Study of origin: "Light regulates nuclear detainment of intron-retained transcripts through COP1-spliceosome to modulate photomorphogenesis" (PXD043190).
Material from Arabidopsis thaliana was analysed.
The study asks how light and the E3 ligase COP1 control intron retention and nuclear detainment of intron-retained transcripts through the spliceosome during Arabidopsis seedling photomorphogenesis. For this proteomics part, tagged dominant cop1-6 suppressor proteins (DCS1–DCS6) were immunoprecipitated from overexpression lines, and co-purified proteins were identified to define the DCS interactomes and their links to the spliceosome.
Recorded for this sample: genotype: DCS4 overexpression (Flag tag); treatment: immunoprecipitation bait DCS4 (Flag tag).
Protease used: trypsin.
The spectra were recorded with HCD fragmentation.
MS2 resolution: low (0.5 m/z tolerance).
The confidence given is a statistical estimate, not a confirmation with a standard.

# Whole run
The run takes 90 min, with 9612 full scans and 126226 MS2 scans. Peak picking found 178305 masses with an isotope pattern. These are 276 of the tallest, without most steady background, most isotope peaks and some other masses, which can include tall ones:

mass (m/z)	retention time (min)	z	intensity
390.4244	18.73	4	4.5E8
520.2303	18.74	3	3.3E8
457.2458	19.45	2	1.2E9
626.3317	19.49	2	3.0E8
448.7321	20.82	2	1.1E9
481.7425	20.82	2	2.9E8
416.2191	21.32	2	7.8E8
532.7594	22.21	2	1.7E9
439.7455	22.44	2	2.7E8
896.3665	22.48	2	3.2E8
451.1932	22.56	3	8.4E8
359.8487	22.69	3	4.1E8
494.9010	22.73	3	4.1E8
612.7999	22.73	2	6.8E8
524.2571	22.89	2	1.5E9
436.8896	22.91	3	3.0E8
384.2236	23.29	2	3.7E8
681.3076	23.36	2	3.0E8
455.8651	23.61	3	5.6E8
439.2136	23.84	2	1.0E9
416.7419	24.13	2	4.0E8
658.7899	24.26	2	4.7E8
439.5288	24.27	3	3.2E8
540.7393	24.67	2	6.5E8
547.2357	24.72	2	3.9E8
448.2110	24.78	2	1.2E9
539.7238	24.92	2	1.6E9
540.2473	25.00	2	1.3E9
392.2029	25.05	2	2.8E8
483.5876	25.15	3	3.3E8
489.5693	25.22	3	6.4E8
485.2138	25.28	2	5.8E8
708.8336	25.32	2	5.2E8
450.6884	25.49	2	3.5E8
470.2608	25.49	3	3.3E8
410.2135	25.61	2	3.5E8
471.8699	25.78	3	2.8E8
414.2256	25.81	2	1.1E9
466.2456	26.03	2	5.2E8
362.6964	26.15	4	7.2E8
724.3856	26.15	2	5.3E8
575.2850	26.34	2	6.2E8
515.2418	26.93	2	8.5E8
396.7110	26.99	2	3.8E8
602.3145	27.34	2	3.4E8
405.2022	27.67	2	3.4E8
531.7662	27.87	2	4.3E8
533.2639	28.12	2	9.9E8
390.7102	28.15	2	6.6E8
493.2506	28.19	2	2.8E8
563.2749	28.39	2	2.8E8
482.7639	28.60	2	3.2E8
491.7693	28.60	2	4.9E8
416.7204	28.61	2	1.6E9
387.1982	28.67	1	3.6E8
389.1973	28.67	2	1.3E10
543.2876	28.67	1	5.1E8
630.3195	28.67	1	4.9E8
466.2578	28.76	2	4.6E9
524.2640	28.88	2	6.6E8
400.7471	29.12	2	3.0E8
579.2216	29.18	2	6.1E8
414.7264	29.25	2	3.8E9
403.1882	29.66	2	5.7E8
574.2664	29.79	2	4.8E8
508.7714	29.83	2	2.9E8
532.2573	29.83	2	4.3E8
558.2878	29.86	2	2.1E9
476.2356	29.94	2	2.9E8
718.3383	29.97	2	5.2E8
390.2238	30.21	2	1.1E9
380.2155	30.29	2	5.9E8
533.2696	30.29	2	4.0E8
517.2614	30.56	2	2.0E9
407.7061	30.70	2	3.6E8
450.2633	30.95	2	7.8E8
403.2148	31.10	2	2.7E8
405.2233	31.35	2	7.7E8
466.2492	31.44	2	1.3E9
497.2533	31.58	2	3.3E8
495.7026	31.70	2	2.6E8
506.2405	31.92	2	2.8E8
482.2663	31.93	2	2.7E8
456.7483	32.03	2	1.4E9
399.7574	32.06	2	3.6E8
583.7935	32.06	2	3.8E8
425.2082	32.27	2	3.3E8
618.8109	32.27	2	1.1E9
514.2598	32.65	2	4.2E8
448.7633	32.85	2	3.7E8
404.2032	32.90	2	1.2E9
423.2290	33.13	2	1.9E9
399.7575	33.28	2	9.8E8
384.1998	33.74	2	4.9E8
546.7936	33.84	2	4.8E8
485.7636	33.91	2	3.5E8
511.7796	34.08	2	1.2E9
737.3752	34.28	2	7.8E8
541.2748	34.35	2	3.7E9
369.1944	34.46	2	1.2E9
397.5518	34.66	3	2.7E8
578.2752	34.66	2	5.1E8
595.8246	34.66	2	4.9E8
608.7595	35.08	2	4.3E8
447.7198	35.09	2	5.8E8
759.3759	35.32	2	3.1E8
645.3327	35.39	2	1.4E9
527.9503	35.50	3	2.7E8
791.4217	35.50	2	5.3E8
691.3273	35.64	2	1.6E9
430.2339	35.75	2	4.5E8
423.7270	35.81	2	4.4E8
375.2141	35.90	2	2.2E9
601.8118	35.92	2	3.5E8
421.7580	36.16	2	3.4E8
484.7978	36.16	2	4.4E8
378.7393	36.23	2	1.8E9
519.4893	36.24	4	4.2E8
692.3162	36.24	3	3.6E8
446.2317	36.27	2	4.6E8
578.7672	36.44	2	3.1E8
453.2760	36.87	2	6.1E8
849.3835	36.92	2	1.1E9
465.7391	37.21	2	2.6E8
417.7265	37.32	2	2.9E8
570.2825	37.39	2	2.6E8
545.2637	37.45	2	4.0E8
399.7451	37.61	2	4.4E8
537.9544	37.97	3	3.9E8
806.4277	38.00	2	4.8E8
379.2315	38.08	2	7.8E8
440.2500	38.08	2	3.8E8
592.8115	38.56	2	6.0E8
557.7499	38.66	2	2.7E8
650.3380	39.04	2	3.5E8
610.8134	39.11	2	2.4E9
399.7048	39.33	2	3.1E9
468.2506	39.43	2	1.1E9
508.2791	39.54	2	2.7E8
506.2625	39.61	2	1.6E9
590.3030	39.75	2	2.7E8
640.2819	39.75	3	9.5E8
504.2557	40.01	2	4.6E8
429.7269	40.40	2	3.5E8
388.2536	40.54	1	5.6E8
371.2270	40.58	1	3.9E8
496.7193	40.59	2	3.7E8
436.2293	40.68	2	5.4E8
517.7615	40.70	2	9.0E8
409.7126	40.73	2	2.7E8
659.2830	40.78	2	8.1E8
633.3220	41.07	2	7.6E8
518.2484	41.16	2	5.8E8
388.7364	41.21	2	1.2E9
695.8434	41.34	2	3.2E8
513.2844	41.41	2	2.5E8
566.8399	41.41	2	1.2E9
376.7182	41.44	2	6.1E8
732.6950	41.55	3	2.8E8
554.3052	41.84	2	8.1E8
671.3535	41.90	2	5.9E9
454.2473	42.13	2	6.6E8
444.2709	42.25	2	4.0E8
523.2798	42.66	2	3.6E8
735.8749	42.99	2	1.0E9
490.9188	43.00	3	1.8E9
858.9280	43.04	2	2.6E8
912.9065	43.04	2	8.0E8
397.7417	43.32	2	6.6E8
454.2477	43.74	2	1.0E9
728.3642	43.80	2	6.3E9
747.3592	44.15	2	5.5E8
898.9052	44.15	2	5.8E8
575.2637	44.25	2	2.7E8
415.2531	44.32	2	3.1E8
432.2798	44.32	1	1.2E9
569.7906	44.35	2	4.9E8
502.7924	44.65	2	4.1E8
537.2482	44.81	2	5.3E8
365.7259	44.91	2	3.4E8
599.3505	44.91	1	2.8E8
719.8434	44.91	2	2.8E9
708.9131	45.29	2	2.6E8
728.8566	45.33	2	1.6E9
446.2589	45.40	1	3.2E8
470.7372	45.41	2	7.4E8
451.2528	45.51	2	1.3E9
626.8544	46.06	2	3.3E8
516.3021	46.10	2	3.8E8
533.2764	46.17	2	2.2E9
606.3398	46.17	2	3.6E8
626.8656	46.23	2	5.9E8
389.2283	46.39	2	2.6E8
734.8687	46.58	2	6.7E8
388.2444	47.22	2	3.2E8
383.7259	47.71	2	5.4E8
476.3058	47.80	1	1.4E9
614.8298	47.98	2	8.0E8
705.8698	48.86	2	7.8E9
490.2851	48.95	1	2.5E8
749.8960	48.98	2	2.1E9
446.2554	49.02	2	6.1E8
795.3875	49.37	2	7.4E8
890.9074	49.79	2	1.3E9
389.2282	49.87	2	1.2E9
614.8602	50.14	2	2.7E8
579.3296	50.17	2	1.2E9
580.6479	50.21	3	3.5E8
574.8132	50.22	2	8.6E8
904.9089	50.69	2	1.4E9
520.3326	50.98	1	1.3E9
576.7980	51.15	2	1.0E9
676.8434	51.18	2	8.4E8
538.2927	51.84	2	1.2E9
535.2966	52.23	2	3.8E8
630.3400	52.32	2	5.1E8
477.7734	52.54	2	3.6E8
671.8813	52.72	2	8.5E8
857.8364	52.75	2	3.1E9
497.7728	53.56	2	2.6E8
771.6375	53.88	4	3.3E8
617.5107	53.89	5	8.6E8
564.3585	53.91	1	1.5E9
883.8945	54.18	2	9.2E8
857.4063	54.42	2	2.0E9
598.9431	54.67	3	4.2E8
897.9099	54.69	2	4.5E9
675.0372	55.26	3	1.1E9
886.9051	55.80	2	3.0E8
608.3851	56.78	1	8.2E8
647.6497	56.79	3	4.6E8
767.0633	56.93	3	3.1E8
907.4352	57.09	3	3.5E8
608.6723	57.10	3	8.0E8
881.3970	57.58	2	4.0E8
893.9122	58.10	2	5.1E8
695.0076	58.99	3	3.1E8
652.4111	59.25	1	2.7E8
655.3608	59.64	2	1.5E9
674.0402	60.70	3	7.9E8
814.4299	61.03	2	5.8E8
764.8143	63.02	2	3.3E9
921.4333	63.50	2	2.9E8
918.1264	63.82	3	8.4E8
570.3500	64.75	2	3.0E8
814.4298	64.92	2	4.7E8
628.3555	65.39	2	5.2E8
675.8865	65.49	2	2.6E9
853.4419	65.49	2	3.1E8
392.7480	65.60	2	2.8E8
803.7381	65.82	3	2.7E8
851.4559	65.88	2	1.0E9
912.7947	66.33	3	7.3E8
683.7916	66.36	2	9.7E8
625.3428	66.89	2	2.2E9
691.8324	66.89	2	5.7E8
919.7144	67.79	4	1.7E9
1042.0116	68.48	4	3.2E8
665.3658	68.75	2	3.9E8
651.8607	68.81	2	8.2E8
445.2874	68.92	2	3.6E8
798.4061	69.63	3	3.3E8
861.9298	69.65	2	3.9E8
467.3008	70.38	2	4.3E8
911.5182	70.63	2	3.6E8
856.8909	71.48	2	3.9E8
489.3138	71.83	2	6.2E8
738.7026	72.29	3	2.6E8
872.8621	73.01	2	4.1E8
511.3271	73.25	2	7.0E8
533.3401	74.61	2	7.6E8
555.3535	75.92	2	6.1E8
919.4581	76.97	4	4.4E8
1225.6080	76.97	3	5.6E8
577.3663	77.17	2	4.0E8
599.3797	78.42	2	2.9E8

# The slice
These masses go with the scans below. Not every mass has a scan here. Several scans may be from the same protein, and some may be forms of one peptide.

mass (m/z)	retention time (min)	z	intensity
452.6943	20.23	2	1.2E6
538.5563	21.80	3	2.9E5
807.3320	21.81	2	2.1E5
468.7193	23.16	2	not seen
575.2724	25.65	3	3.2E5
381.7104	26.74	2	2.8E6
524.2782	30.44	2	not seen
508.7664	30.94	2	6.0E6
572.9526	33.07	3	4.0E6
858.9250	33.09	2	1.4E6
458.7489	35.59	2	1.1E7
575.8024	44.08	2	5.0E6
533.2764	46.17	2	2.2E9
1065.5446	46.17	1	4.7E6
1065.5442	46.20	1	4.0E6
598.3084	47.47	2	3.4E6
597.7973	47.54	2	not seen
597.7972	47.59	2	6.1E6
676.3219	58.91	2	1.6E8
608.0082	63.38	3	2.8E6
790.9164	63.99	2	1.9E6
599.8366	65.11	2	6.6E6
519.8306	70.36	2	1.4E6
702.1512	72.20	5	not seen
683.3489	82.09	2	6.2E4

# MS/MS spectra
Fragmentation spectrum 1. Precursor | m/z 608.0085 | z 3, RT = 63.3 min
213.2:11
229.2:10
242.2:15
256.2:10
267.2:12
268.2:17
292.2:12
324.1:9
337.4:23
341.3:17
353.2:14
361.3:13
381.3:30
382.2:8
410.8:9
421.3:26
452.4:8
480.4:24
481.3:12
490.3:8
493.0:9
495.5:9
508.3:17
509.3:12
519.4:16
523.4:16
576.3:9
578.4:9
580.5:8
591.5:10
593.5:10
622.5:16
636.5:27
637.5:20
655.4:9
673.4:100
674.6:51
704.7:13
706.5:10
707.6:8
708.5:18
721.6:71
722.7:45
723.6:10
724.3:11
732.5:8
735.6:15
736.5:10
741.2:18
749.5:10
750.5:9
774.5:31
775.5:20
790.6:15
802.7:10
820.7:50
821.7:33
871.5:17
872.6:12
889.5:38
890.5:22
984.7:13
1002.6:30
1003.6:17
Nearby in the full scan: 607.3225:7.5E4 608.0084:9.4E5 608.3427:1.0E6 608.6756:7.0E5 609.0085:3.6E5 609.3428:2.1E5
Sequence: LKVPGILVIDTPGHESF
Match probability: 50%
Lower-ranked matches: LKVPGLLVIDTPGHESF (50%)
Explained peaks under the best match: 242.2 (b2), 337.4 (y6^2), 341.3 (b3), 361.3 (b7^2), 382.2 (y3), 410.8 (b8^2), 495.5 (b5), 519.4 (y4), 576.3 (y5), 580.5 (a6), 655.4 (y6-H2O or y12-H2O^2), 673.4 (y6), 721.6 (b7), 732.5 (y14-H2O^2), 774.5 (y7), 775.5 (y7 iso1), 802.7 (b8-H2O), 820.7 (b8), 821.7 (b8 iso1), 889.5 (y8), 890.5 (y8 iso1), 1002.6 (y9), 1003.6 (y9 iso1)

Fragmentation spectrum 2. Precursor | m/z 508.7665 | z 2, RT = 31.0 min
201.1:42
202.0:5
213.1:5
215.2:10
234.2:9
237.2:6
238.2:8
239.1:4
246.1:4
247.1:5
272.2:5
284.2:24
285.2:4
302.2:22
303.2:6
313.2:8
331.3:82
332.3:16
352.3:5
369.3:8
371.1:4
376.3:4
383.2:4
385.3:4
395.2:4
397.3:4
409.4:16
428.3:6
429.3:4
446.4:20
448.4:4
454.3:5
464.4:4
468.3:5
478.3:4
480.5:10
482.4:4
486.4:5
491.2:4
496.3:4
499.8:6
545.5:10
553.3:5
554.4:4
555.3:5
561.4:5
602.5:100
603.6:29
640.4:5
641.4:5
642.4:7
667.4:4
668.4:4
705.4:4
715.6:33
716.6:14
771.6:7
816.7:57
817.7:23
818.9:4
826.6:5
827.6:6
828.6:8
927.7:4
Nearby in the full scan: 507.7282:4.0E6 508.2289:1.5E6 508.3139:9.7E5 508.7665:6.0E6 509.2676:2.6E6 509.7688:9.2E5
Sequence: AETLGVDPSK
Match probability: 99%
Explained peaks: 201.1 (b2), 234.2 (y2), 284.2 (b3-H2O), 302.2 (b3), 313.2 (y3-H2O), 331.3 (y3), 397.3 (b4-H2O), 428.3 (y4-H2O), 446.4 (y4), 454.3 (b5-H2O), 545.5 (y5), 602.5 (y6), 603.6 (y6 iso1), 668.4 (b7-H2O), 715.6 (y7), 716.6 (y7 iso1), 816.7 (y8), 817.7 (y8 iso1), 927.7 (y9-H2O)

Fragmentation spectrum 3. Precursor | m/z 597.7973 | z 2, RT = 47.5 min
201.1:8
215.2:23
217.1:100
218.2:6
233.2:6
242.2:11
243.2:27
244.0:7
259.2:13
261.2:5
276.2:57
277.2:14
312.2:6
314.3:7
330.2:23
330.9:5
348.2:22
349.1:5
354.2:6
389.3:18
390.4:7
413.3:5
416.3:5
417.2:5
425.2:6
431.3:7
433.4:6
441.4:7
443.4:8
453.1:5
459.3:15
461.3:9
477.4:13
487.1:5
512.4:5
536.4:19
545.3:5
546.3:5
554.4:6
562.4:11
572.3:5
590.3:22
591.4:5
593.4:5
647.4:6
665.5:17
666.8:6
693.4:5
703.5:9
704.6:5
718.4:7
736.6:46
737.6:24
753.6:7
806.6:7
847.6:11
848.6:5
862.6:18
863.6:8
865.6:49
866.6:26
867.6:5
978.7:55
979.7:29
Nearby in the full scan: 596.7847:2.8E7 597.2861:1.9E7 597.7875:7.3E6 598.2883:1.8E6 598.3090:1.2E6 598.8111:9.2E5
Sequence: SELEAEFIKE
Match probability: 99%
Explained peaks: 217.1 (b2), 259.2 (y2-NH3), 276.2 (y2), 312.2 (b3-H2O), 330.2 (b3), 389.3 (y3), 431.3 (a4), 433.4 (y7^2), 441.4 (b4-H2O), 459.3 (b4), 512.4 (b5-H2O), 536.4 (y4), 554.4 (y9^2), 647.4 (y5-H2O), 665.5 (y5), 718.4 (y6-H2O), 736.6 (y6), 737.6 (y6 iso1), 847.6 (y7-H2O), 848.6 (y7-H2O iso1), 865.6 (y7), 866.6 (y7 iso1), 978.7 (y8), 979.7 (y8 iso1)

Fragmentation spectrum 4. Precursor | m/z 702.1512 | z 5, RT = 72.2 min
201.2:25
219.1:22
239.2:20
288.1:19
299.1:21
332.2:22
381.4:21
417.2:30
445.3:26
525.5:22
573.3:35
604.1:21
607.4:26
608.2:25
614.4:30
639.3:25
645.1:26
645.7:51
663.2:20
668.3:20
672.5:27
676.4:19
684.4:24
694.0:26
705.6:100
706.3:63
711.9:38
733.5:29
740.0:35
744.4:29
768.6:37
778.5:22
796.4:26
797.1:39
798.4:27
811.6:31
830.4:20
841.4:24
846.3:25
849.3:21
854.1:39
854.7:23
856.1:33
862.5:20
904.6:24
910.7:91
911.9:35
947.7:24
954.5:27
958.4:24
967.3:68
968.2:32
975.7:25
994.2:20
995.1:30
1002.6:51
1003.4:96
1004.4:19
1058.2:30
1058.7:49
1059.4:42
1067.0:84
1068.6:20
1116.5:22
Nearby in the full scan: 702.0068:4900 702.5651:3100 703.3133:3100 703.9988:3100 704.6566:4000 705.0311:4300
Sequence: no reliable match

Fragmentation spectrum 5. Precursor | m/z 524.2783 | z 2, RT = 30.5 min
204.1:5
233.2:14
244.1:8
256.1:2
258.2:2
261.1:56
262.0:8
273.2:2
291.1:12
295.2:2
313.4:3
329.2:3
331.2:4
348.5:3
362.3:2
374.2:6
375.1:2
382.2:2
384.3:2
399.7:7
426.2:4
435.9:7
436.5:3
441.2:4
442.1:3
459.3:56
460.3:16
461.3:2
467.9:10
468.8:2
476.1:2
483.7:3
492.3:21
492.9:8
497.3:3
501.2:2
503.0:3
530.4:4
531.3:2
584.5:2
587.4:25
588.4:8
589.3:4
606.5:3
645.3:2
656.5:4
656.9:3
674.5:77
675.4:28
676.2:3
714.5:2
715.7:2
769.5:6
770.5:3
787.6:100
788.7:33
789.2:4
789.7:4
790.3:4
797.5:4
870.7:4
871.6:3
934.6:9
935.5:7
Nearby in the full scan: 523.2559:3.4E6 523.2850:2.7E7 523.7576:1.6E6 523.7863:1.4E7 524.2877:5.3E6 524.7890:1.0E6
Sequence: IM[+15.9949]ISGAPASGK
Match probability: 99%
Explained peaks: 204.1 (y2), 233.2 (a2), 261.1 (b2), 273.2 (y3-H2O), 291.1 (y3), 362.3 (y4), 374.2 (b3), 459.3 (y5), 460.3 (y5 iso1), 467.9 (y10^2), 530.4 (y6), 587.4 (y7), 588.4 (y7 iso1), 656.5 (y8-H2O), 674.5 (y8), 675.4 (y8 iso1), 769.5 (y9-H2O), 787.6 (y9), 788.7 (y9 iso1), 934.6 (y10), 935.5 (y10 iso1)

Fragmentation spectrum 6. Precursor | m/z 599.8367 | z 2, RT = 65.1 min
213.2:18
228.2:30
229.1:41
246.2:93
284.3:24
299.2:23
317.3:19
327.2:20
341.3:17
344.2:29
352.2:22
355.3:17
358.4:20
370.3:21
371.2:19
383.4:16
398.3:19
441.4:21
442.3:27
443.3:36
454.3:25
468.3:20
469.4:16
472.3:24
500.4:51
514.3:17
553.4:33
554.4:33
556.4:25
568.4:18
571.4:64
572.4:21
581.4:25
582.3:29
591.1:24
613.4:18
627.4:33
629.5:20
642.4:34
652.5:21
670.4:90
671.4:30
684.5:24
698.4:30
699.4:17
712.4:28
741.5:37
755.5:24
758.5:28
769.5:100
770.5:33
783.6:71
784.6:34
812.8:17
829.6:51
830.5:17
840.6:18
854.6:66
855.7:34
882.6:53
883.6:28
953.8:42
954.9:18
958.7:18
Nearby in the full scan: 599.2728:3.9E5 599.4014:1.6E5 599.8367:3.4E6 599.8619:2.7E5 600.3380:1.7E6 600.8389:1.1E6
Sequence: AVGVDEVVLAIN
Match probability: 99%
Explained peaks: 228.2 (b3), 246.2 (y2), 317.3 (y3), 327.2 (b4), 442.3 (b5), 553.4 (b6-H2O), 571.4 (b6), 572.4 (b6 iso1), 591.1 (parent-H2O^2), 652.5 (b7-H2O), 670.4 (b7), 671.4 (b7 iso1), 769.5 (b8), 770.5 (b8 iso1), 882.6 (b9), 883.6 (b9 iso1), 953.8 (b10), 954.9 (b10 iso1)

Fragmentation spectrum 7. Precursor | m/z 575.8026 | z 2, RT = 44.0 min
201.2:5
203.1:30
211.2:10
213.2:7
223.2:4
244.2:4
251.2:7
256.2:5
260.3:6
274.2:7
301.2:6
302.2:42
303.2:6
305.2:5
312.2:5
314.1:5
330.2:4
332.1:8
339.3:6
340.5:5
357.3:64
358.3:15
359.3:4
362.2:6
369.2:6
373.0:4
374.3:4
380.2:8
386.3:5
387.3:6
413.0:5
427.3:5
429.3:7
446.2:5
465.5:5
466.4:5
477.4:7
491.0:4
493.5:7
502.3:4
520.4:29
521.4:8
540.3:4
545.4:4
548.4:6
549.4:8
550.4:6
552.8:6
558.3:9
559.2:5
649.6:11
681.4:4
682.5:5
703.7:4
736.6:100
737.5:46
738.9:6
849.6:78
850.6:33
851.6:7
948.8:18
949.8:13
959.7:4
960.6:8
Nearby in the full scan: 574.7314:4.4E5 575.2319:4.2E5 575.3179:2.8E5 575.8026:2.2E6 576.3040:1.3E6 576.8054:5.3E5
Sequence: SDVISEYPLK
Match probability: 99%
Explained peaks: 203.1 (b2), 260.3 (y2), 274.2 (a3), 302.2 (b3), 339.3 (y3-H2O), 357.3 (y3), 358.3 (y3 iso1), 387.3 (a4), 502.3 (b5), 520.4 (y4), 521.4 (y4 iso1), 649.6 (y5), 736.6 (y6), 737.5 (y6 iso1), 849.6 (y7), 850.6 (y7 iso1), 948.8 (y8), 949.8 (y8 iso1)

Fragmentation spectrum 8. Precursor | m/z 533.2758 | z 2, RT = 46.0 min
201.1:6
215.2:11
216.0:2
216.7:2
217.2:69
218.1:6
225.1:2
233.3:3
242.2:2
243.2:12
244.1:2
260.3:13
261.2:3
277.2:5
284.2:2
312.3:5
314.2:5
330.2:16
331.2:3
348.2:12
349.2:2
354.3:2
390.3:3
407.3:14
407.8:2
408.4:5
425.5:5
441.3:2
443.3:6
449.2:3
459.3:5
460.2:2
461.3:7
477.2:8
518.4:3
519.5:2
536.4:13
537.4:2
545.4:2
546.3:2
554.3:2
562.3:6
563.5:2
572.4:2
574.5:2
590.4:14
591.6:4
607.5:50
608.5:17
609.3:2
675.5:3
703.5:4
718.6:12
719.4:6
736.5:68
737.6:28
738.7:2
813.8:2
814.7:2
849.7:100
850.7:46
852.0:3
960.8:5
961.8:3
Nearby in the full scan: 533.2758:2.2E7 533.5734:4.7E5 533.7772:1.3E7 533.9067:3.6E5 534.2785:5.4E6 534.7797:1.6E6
Compared with scan 3, the neutral mass is about 129.04 Da lighter. The peaks in common include scan 3's b2, b3 and b4. Shifted by that mass: that scan's y3 to 260.3 (y2 here), y4 to 407.3 (y3 here), y5 to 536.4 (y4 here), y6 to 607.5 (y5 here), y7 to 736.5 (y6 here).
Sequence: SELEAEFIK
Match probability: 99%
Explained peaks: 217.2 (b2), 242.2 (y2-H2O), 243.2 (y2-NH3), 260.3 (y2), 312.3 (b3-H2O), 330.2 (b3), 390.3 (y3-NH3), 407.3 (y3), 441.3 (b4-H2O), 459.3 (b4), 460.2 (b4 iso1), 518.4 (y4-H2O), 536.4 (y4), 537.4 (y4 iso1), 590.4 (y5-NH3), 591.6 (y5-NH3 iso1), 607.5 (y5), 608.5 (y5 iso1), 736.5 (y6), 737.6 (y6 iso1), 849.7 (y7), 850.7 (y7 iso1)

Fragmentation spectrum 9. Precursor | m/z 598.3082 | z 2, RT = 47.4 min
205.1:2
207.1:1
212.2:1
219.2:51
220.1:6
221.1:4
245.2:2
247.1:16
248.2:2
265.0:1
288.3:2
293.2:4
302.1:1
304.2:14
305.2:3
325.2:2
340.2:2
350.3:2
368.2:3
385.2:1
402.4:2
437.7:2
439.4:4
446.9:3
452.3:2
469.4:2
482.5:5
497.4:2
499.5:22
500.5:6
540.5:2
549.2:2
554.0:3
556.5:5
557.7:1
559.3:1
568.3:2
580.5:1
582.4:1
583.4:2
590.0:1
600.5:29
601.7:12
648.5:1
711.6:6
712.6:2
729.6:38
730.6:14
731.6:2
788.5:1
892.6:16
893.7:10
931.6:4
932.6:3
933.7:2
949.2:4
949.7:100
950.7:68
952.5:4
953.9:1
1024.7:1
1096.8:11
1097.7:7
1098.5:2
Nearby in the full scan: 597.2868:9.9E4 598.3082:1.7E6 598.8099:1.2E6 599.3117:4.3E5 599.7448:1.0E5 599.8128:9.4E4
Sequence: VFGYETPNLR
Match probability: 99%
Explained peaks: 219.2 (a2), 247.1 (b2), 304.2 (b3), 439.4 (a4), 446.9 (y7^2), 482.5 (y4-NH3), 499.5 (y4), 500.5 (y4 iso1), 549.2 (y9^2), 600.5 (y5), 601.7 (y5 iso1), 711.6 (y6-H2O), 712.6 (y6-H2O iso1), 729.6 (y6), 730.6 (y6 iso1), 892.6 (y7), 893.7 (y7 iso1), 931.6 (y8-H2O), 949.7 (y8), 950.7 (y8 iso1), 1096.8 (y9), 1097.7 (y9 iso1)

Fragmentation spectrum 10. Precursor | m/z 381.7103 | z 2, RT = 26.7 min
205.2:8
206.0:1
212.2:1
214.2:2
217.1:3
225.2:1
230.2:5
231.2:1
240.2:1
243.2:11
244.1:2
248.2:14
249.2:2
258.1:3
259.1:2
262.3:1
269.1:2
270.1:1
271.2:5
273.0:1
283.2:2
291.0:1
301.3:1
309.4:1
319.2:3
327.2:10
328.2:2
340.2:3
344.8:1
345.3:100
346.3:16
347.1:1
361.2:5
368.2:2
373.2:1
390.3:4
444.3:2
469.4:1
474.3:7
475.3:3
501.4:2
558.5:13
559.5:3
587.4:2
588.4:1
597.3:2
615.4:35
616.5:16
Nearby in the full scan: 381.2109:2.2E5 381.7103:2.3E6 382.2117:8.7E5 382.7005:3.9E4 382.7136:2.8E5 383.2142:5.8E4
Sequence: FGGGVPTK
Match probability: 99%
Explained peaks: 205.2 (b2), 230.2 (y2-H2O), 248.2 (y2), 319.2 (b4), 327.2 (y3-H2O), 345.3 (y3), 390.3 (a5), 501.4 (y5), 558.5 (y6), 559.5 (y6 iso1), 615.4 (y7)

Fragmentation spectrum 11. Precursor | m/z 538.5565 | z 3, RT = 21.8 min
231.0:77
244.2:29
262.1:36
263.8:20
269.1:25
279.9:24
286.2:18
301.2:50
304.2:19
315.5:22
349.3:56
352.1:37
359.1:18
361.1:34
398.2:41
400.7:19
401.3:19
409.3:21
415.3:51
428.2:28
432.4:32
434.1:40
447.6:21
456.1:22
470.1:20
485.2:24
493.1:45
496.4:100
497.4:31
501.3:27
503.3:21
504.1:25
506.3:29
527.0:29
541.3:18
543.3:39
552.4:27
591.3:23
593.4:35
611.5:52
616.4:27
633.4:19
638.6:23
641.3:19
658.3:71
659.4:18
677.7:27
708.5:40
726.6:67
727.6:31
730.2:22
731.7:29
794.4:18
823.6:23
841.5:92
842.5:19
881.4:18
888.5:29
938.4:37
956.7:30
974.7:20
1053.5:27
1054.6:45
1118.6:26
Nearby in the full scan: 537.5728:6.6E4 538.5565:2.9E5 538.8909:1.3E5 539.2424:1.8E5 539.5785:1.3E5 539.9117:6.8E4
Sequence: KGTQQDDDDDFSDK
Match probability: 99%
Explained peaks: 244.2 (y2-H2O), 262.1 (y2), 349.3 (y3), 415.3 (b4), 496.4 (y4), 497.4 (y4 iso1), 543.3 (b5), 611.5 (y5), 633.4 (b11^2), 658.3 (b6), 659.4 (b6 iso1), 726.6 (y6), 727.6 (y6 iso1), 841.5 (y7), 842.5 (y7 iso1), 888.5 (b8), 1118.6 (b10)

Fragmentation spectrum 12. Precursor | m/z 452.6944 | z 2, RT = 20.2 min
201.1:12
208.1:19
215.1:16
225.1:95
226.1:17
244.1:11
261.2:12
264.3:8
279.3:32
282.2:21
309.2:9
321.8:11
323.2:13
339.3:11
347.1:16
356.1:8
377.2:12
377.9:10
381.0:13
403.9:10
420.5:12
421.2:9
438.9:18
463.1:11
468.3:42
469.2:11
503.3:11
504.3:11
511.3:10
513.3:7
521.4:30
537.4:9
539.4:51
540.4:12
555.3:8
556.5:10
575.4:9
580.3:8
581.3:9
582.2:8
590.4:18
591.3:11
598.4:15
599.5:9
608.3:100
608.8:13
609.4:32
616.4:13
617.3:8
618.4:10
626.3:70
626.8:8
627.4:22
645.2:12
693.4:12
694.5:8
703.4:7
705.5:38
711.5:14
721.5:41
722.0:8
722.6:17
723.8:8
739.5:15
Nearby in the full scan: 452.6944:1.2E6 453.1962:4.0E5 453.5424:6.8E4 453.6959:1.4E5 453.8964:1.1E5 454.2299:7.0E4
Sequence: SHGGEASIM[+15.9949]
Match probability: 99%
Explained peaks: 225.1 (b2), 261.2 (y2-H2O), 264.3 (b3-H2O), 279.3 (y2), 282.2 (b3), 339.3 (b4), 468.3 (b5), 469.2 (b5 iso1), 539.4 (b6), 540.4 (b6 iso1), 626.3 (b7), 721.5 (b8-H2O), 739.5 (b8)

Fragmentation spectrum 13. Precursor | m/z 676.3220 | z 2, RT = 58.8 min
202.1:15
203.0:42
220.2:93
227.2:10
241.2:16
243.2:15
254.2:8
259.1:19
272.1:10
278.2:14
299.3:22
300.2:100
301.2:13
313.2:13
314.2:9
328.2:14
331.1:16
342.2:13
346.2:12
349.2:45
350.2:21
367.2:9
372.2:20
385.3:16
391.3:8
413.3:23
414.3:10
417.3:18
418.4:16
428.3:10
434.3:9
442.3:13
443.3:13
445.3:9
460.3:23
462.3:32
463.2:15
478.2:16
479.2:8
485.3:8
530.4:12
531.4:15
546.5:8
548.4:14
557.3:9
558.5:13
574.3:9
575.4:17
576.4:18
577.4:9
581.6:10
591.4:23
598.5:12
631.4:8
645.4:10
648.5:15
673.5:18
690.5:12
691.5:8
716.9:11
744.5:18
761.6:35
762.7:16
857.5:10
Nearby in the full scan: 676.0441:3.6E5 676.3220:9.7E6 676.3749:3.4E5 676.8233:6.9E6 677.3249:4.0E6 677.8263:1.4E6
Sequence: ADLLYNAIEESN
Match probability: 99%
Explained peaks: 220.2 (y2), 300.2 (b3), 331.1 (y3-H2O), 349.2 (y3), 385.3 (a4), 413.3 (b4), 478.2 (y4), 574.3 (y5-NH3), 576.4 (b5), 577.4 (b5 iso1), 591.4 (y5), 645.4 (y6-NH3), 690.5 (b6), 744.5 (b7-NH3), 761.6 (b7), 762.7 (b7 iso1), 857.5 (b8-NH3)

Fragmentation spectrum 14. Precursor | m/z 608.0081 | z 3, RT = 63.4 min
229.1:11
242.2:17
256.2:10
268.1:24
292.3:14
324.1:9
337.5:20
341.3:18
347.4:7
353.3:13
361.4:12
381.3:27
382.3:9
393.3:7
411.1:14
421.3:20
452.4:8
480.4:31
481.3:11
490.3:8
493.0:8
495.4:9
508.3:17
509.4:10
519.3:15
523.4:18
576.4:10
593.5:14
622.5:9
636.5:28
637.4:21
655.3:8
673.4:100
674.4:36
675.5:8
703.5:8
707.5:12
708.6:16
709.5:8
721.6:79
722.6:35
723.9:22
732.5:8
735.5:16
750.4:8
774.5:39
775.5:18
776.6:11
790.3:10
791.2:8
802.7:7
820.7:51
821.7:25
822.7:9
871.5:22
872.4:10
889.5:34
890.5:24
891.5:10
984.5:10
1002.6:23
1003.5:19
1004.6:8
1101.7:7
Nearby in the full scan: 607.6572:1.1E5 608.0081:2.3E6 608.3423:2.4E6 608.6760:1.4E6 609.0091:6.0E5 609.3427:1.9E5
Sequence: LKVPGILVIDTPGHESF
Match probability: 50%
Lower-ranked matches: LKVPGLLVIDTPGHESF (50%)
Explained peaks under the best match: 242.2 (b2), 337.5 (y6^2), 341.3 (b3), 361.4 (b7^2), 411.1 (b8^2), 493.0 (y9-H2O^2), 495.4 (b5), 519.3 (y4), 576.4 (y5), 655.3 (y6-H2O), 673.4 (y6), 674.4 (y6 iso1), 703.5 (b7-H2O), 721.6 (b7), 722.6 (b7 iso1), 732.5 (y14-H2O^2), 774.5 (y7), 775.5 (y7 iso1), 802.7 (b8-H2O), 820.7 (b8), 821.7 (b8 iso1), 871.5 (y8-H2O), 872.4 (y8-H2O iso1), 889.5 (y8), 890.5 (y8 iso1), 984.5 (y9-H2O), 1002.6 (y9), 1101.7 (y10)

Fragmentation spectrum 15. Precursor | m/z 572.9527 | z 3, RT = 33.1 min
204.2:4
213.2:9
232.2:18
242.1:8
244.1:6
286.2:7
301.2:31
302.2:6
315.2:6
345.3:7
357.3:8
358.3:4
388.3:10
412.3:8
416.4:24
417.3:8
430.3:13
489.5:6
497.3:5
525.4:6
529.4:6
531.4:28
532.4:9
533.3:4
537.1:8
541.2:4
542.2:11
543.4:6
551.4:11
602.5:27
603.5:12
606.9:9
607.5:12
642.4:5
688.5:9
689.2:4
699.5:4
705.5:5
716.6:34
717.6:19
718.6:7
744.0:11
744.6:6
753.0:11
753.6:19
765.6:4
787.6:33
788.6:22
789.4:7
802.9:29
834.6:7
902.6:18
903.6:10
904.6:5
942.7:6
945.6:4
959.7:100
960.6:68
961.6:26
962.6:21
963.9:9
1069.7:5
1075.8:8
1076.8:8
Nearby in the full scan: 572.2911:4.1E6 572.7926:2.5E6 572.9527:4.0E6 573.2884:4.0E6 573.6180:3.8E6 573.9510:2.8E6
Sequence: IVEYHIQESETSPGK
Match probability: 99%
Explained peaks: 204.2 (y2), 213.2 (b2), 301.2 (y3), 388.3 (y4), 489.5 (y5), 606.9 (y11^2), 642.4 (b5), 688.5 (y12^2), 705.5 (y7), 744.0 (y13-H2O^2), 753.0 (y13^2), 802.9 (y14^2), 834.6 (y8), 1075.8 (y10)

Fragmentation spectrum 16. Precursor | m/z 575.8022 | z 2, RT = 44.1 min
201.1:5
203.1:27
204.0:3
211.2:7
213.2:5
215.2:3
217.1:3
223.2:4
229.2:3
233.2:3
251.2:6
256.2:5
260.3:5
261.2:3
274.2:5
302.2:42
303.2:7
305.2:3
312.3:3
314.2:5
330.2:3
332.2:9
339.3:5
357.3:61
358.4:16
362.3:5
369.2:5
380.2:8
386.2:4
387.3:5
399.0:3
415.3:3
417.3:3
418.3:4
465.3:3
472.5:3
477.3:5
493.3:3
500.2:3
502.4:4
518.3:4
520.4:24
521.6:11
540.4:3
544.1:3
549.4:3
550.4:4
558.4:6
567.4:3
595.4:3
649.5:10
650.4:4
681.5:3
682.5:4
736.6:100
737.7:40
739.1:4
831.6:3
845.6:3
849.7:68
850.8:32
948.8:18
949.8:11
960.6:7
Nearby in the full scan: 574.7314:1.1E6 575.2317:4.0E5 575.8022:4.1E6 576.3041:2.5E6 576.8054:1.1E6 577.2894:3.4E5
Same precursor as scan 7 and at about the same time. Recurring here: that scan's b3, y2, y3, y4, y5, y6, y7 and y8.
Sequence: SDVISEYPLK
Match probability: 99%
Explained peaks: 203.1 (b2), 260.3 (y2), 274.2 (a3), 302.2 (b3), 357.3 (y3), 358.4 (y3 iso1), 387.3 (a4), 415.3 (b4), 520.4 (y4), 521.6 (y4 iso1), 649.5 (y5), 650.4 (y5 iso1), 736.6 (y6), 737.7 (y6 iso1), 831.6 (y7-H2O), 849.7 (y7), 850.8 (y7 iso1), 948.8 (y8), 949.8 (y8 iso1)

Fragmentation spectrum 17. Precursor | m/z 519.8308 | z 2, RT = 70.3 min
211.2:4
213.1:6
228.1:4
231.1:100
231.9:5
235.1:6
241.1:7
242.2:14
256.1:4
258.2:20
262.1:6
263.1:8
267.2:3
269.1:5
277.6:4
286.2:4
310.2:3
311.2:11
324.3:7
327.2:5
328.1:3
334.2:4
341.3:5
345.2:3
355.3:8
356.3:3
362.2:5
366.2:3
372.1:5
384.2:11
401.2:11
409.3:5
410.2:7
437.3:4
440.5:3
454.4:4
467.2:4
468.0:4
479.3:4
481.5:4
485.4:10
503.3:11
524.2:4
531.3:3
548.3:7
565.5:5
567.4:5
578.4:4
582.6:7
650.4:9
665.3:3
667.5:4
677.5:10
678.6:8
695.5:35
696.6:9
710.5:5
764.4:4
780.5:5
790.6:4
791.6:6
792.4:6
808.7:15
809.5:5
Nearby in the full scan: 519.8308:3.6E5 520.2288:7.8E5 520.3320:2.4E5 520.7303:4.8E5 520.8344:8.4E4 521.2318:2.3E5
Sequence: AGIIDPLKVI
Match probability: 90%
Explained peaks: 231.1 (y2), 242.2 (b3), 327.2 (a4), 341.3 (y3-H2O), 355.3 (b4), 567.4 (b6), 790.6 (b8-H2O), 791.6 (b8-NH3), 808.7 (b8), 809.5 (b8 iso1)

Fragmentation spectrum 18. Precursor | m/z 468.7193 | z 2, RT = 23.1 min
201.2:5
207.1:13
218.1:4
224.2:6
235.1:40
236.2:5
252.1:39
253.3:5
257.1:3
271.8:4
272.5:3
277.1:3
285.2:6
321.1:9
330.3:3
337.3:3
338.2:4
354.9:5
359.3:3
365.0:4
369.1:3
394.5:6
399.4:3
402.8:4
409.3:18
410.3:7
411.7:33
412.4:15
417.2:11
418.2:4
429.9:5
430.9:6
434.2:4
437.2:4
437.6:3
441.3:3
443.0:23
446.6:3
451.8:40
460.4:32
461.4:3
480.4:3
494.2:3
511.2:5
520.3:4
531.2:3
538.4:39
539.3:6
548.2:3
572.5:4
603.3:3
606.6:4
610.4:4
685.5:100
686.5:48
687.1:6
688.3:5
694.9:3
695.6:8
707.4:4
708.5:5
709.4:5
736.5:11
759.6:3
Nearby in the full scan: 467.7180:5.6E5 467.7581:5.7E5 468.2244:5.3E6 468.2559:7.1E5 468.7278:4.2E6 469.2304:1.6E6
Sequence: NHFEAYR
Match probability: 98%
Explained peaks: 224.2 (a2), 235.1 (b2-NH3), 252.1 (b2), 321.1 (y2-NH3), 338.2 (y2), 399.4 (b3), 409.3 (y3), 410.3 (y3 iso1), 411.7 (y6^2), 520.3 (y4-H2O), 538.4 (y4), 539.3 (y4 iso1), 685.5 (y5), 686.5 (y5 iso1)

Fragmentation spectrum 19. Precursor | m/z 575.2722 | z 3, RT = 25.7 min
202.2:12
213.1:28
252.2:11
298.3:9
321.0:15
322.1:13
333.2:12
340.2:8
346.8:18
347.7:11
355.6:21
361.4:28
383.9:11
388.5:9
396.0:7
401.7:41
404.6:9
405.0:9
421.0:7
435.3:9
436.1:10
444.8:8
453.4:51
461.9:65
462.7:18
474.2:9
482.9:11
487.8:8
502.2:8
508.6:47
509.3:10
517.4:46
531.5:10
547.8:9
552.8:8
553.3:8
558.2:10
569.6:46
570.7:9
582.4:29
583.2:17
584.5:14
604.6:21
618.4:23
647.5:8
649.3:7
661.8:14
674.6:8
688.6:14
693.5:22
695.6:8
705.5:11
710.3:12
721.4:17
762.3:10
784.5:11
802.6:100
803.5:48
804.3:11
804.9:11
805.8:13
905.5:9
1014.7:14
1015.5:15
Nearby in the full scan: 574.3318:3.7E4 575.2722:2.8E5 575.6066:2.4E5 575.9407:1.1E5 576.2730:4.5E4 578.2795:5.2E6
Sequence: SNHNEKPDPSTPSWK
Match probability: 99%
Explained peaks: 202.2 (b2), 333.2 (y2), 401.7 (y7^2), 404.6 (b7^2), 453.4 (b4), 461.9 (b8^2), 517.4 (y4), 569.6 (parent-H2O^3), 582.4 (b5), 604.6 (b11^2), 618.4 (y5), 693.5 (y12^2 or b6-NH3), 705.5 (y6), 762.3 (y13^2), 802.6 (y7), 803.5 (y7 iso1), 1014.7 (y9)

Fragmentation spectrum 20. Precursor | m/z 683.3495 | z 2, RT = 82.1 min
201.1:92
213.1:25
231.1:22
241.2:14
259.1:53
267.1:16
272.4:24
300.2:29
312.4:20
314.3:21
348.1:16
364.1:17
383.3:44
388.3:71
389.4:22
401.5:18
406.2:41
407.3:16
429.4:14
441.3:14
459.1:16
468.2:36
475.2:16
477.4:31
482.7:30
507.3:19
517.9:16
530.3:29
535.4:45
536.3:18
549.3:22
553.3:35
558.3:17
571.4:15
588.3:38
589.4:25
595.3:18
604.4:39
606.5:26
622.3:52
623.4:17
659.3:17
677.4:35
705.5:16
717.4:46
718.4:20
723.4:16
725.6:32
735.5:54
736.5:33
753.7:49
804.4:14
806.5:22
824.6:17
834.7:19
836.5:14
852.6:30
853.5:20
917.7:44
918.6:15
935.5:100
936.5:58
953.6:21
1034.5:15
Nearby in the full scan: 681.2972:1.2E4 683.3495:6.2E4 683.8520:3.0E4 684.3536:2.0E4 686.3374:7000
Sequence: unidentified

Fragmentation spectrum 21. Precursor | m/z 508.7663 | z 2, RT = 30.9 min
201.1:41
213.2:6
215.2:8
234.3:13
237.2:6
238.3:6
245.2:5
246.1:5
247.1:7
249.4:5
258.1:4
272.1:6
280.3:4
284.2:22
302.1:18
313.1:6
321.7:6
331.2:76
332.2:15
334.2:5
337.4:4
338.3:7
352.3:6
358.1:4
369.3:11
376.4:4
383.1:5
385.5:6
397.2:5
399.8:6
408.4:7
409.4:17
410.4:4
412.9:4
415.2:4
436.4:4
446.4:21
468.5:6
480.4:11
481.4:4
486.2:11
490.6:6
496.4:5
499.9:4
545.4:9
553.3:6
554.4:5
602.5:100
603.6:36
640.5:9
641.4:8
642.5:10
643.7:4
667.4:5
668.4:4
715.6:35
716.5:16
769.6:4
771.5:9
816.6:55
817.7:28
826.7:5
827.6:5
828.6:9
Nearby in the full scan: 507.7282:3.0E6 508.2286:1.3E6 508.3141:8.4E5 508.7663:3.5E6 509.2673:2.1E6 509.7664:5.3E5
Same precursor as scan 2 and at about the same time. Shared peaks include that scan's b3, y2, y3, y4, y5, y6, y7 and y8.
Sequence: AETLGVDPSK
Match probability: 99%
Explained peaks: 201.1 (b2), 234.3 (y2), 284.2 (b3-H2O), 302.1 (b3), 331.2 (y3), 446.4 (y4), 545.4 (y5), 602.5 (y6), 603.6 (y6 iso1), 715.6 (y7), 716.5 (y7 iso1), 816.6 (y8), 817.7 (y8 iso1)

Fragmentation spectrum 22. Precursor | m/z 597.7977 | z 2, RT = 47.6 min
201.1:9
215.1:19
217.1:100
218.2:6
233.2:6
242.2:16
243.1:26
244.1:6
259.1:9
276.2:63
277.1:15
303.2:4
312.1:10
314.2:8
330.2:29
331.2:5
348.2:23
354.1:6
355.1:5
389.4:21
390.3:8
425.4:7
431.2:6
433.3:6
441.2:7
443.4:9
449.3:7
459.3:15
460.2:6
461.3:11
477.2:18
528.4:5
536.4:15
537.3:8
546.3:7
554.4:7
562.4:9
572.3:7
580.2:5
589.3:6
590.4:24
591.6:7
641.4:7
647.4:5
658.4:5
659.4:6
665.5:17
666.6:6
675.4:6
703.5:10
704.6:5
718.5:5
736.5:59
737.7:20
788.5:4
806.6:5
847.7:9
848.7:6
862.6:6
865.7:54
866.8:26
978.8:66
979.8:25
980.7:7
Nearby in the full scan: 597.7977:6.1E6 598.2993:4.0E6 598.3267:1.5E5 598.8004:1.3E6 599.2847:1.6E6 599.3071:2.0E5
Same precursor as scan 3 and at about the same time. Recurring here: scan 3's y2, y3, y4, y5, y6, y7, y8 and y9^2.
Sequence: SELEAEFIKE
Match probability: 99%
Explained peaks: 217.1 (b2), 276.2 (y2), 312.1 (b3-H2O), 330.2 (b3), 389.4 (y3), 441.2 (b4-H2O), 459.3 (b4), 460.2 (b4 iso1), 536.4 (y4), 554.4 (y9^2), 641.4 (b6-H2O), 647.4 (y5-H2O), 659.4 (b6), 665.5 (y5), 666.6 (y5 iso1), 718.5 (y6-H2O), 736.5 (y6), 737.7 (y6 iso1), 788.5 (b7-H2O), 806.6 (b7), 865.7 (y7), 866.8 (y7 iso1), 978.8 (y8), 979.8 (y8 iso1)

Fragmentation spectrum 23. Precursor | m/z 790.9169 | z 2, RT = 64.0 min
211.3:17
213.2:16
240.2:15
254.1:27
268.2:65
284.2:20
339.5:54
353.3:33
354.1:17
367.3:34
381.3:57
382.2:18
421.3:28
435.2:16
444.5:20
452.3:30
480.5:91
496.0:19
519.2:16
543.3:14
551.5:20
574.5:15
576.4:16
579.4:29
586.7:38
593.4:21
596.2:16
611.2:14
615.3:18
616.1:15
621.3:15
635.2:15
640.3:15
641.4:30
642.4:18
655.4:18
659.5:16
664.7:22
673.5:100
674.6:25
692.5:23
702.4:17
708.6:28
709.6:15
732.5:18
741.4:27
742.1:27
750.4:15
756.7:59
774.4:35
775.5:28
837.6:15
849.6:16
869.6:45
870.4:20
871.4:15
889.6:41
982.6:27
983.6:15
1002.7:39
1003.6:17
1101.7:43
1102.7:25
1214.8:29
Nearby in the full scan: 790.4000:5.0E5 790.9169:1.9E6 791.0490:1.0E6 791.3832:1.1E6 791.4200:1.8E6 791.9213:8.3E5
Sequence: VPGILVIDTPGHESF
Match probability: 50%
Lower-ranked matches: VPGLLVIDTPGHESF (50%)
Explained peaks under the best match: 254.1 (b3), 367.3 (b4), 480.5 (b5), 519.2 (y4), 551.5 (a6 or y10^2), 576.4 (y5), 579.4 (b6), 655.4 (y6-H2O or y12-H2O^2), 664.7 (y12^2 or a7), 673.5 (y6), 692.5 (b7), 774.4 (y7), 889.6 (y8), 1002.7 (y9), 1003.6 (y9 iso1), 1101.7 (y10), 1102.7 (y10 iso1), 1214.8 (y11)

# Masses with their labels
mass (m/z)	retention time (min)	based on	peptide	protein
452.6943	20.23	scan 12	SHGGEASIM[+15.9949]	CYT1
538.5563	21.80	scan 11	KGTQQDDDDDFSDK	Eukaryotic translation initiation factor 5B (A0A7G2E3E1)
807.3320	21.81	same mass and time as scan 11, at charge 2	KGTQQDDDDDFSDK	Eukaryotic translation initiation factor 5B (A0A7G2E3E1)
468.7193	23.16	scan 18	NHFEAYR	VPS53
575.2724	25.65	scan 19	SNHNEKPDPSTPSWK	BGLU22
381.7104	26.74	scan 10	FGGGVPTK	VPS53
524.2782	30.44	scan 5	IM[+15.9949]ISGAPASGK	At5g47840
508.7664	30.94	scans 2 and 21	AETLGVDPSK	CBBY
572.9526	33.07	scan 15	IVEYHIQESETSPGK	MUK11.15
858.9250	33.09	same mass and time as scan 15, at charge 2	IVEYHIQESETSPGK	MUK11.15
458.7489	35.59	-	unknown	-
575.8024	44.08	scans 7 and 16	SDVISEYPLK	CYT1
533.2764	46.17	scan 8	SELEAEFIK	PSAT1 (or a close relative)
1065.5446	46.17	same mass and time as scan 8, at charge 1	SELEAEFIK	PSAT1 (or a close relative)
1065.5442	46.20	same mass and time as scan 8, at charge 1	SELEAEFIK	PSAT1 (or a close relative)
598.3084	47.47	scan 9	VFGYETPNLR	Dienelactone hydrolase domain-containing protein (A0A178VJ10)
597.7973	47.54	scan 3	SELEAEFIKE	PSAT1 (or a close relative)
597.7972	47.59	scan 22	SELEAEFIKE	PSAT1 (or a close relative)
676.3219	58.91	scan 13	ADLLYNAIEESN	PSAT1
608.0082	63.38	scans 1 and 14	LKVPGILVIDTPGHESF (I or L uncertain)	Eukaryotic translation initiation factor 5B (A0A7G2E3E1)
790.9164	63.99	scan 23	VPGILVIDTPGHESF (I or L uncertain)	Eukaryotic translation initiation factor 5B (A0A7G2E3E1)
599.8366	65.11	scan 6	AVGVDEVVLAIN	CYT1
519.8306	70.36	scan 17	AGIIDPLKVI	At2g33210 (or a close relative)
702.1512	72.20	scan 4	unknown	-
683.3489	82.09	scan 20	unknown	-

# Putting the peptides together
- Scans 1, 11, 14 and 23: 3 peptides of Eukaryotic translation initiation factor 5B (AT9943_LOCUS5686, A0A7G2E3E1). These scans cover residues 72-85 and 765-781 of its 1311 residues.
- Scans 3, 8, 13 and 22: 3 peptides of Phosphoserine aminotransferase 1, chloroplastic (PSAT1, Q96255). These scans cover residues 340-351 and 375-384 of its 430 residues. 2 of the peptides could also come from a close relative.
- Scans 6, 7, 12 and 16: 3 peptides of Mannose-1-phosphate guanylyltransferase 1 (CYT1, O22287). These scans cover residues 43-54, 110-119 and 127-135 of its 361 residues.
- Scans 10 and 18: 2 peptides of Vacuolar protein sorting-associated protein 53 A (VPS53, Q0WQF4). These scans cover residues 148-154 and 321-328 of its 828 residues.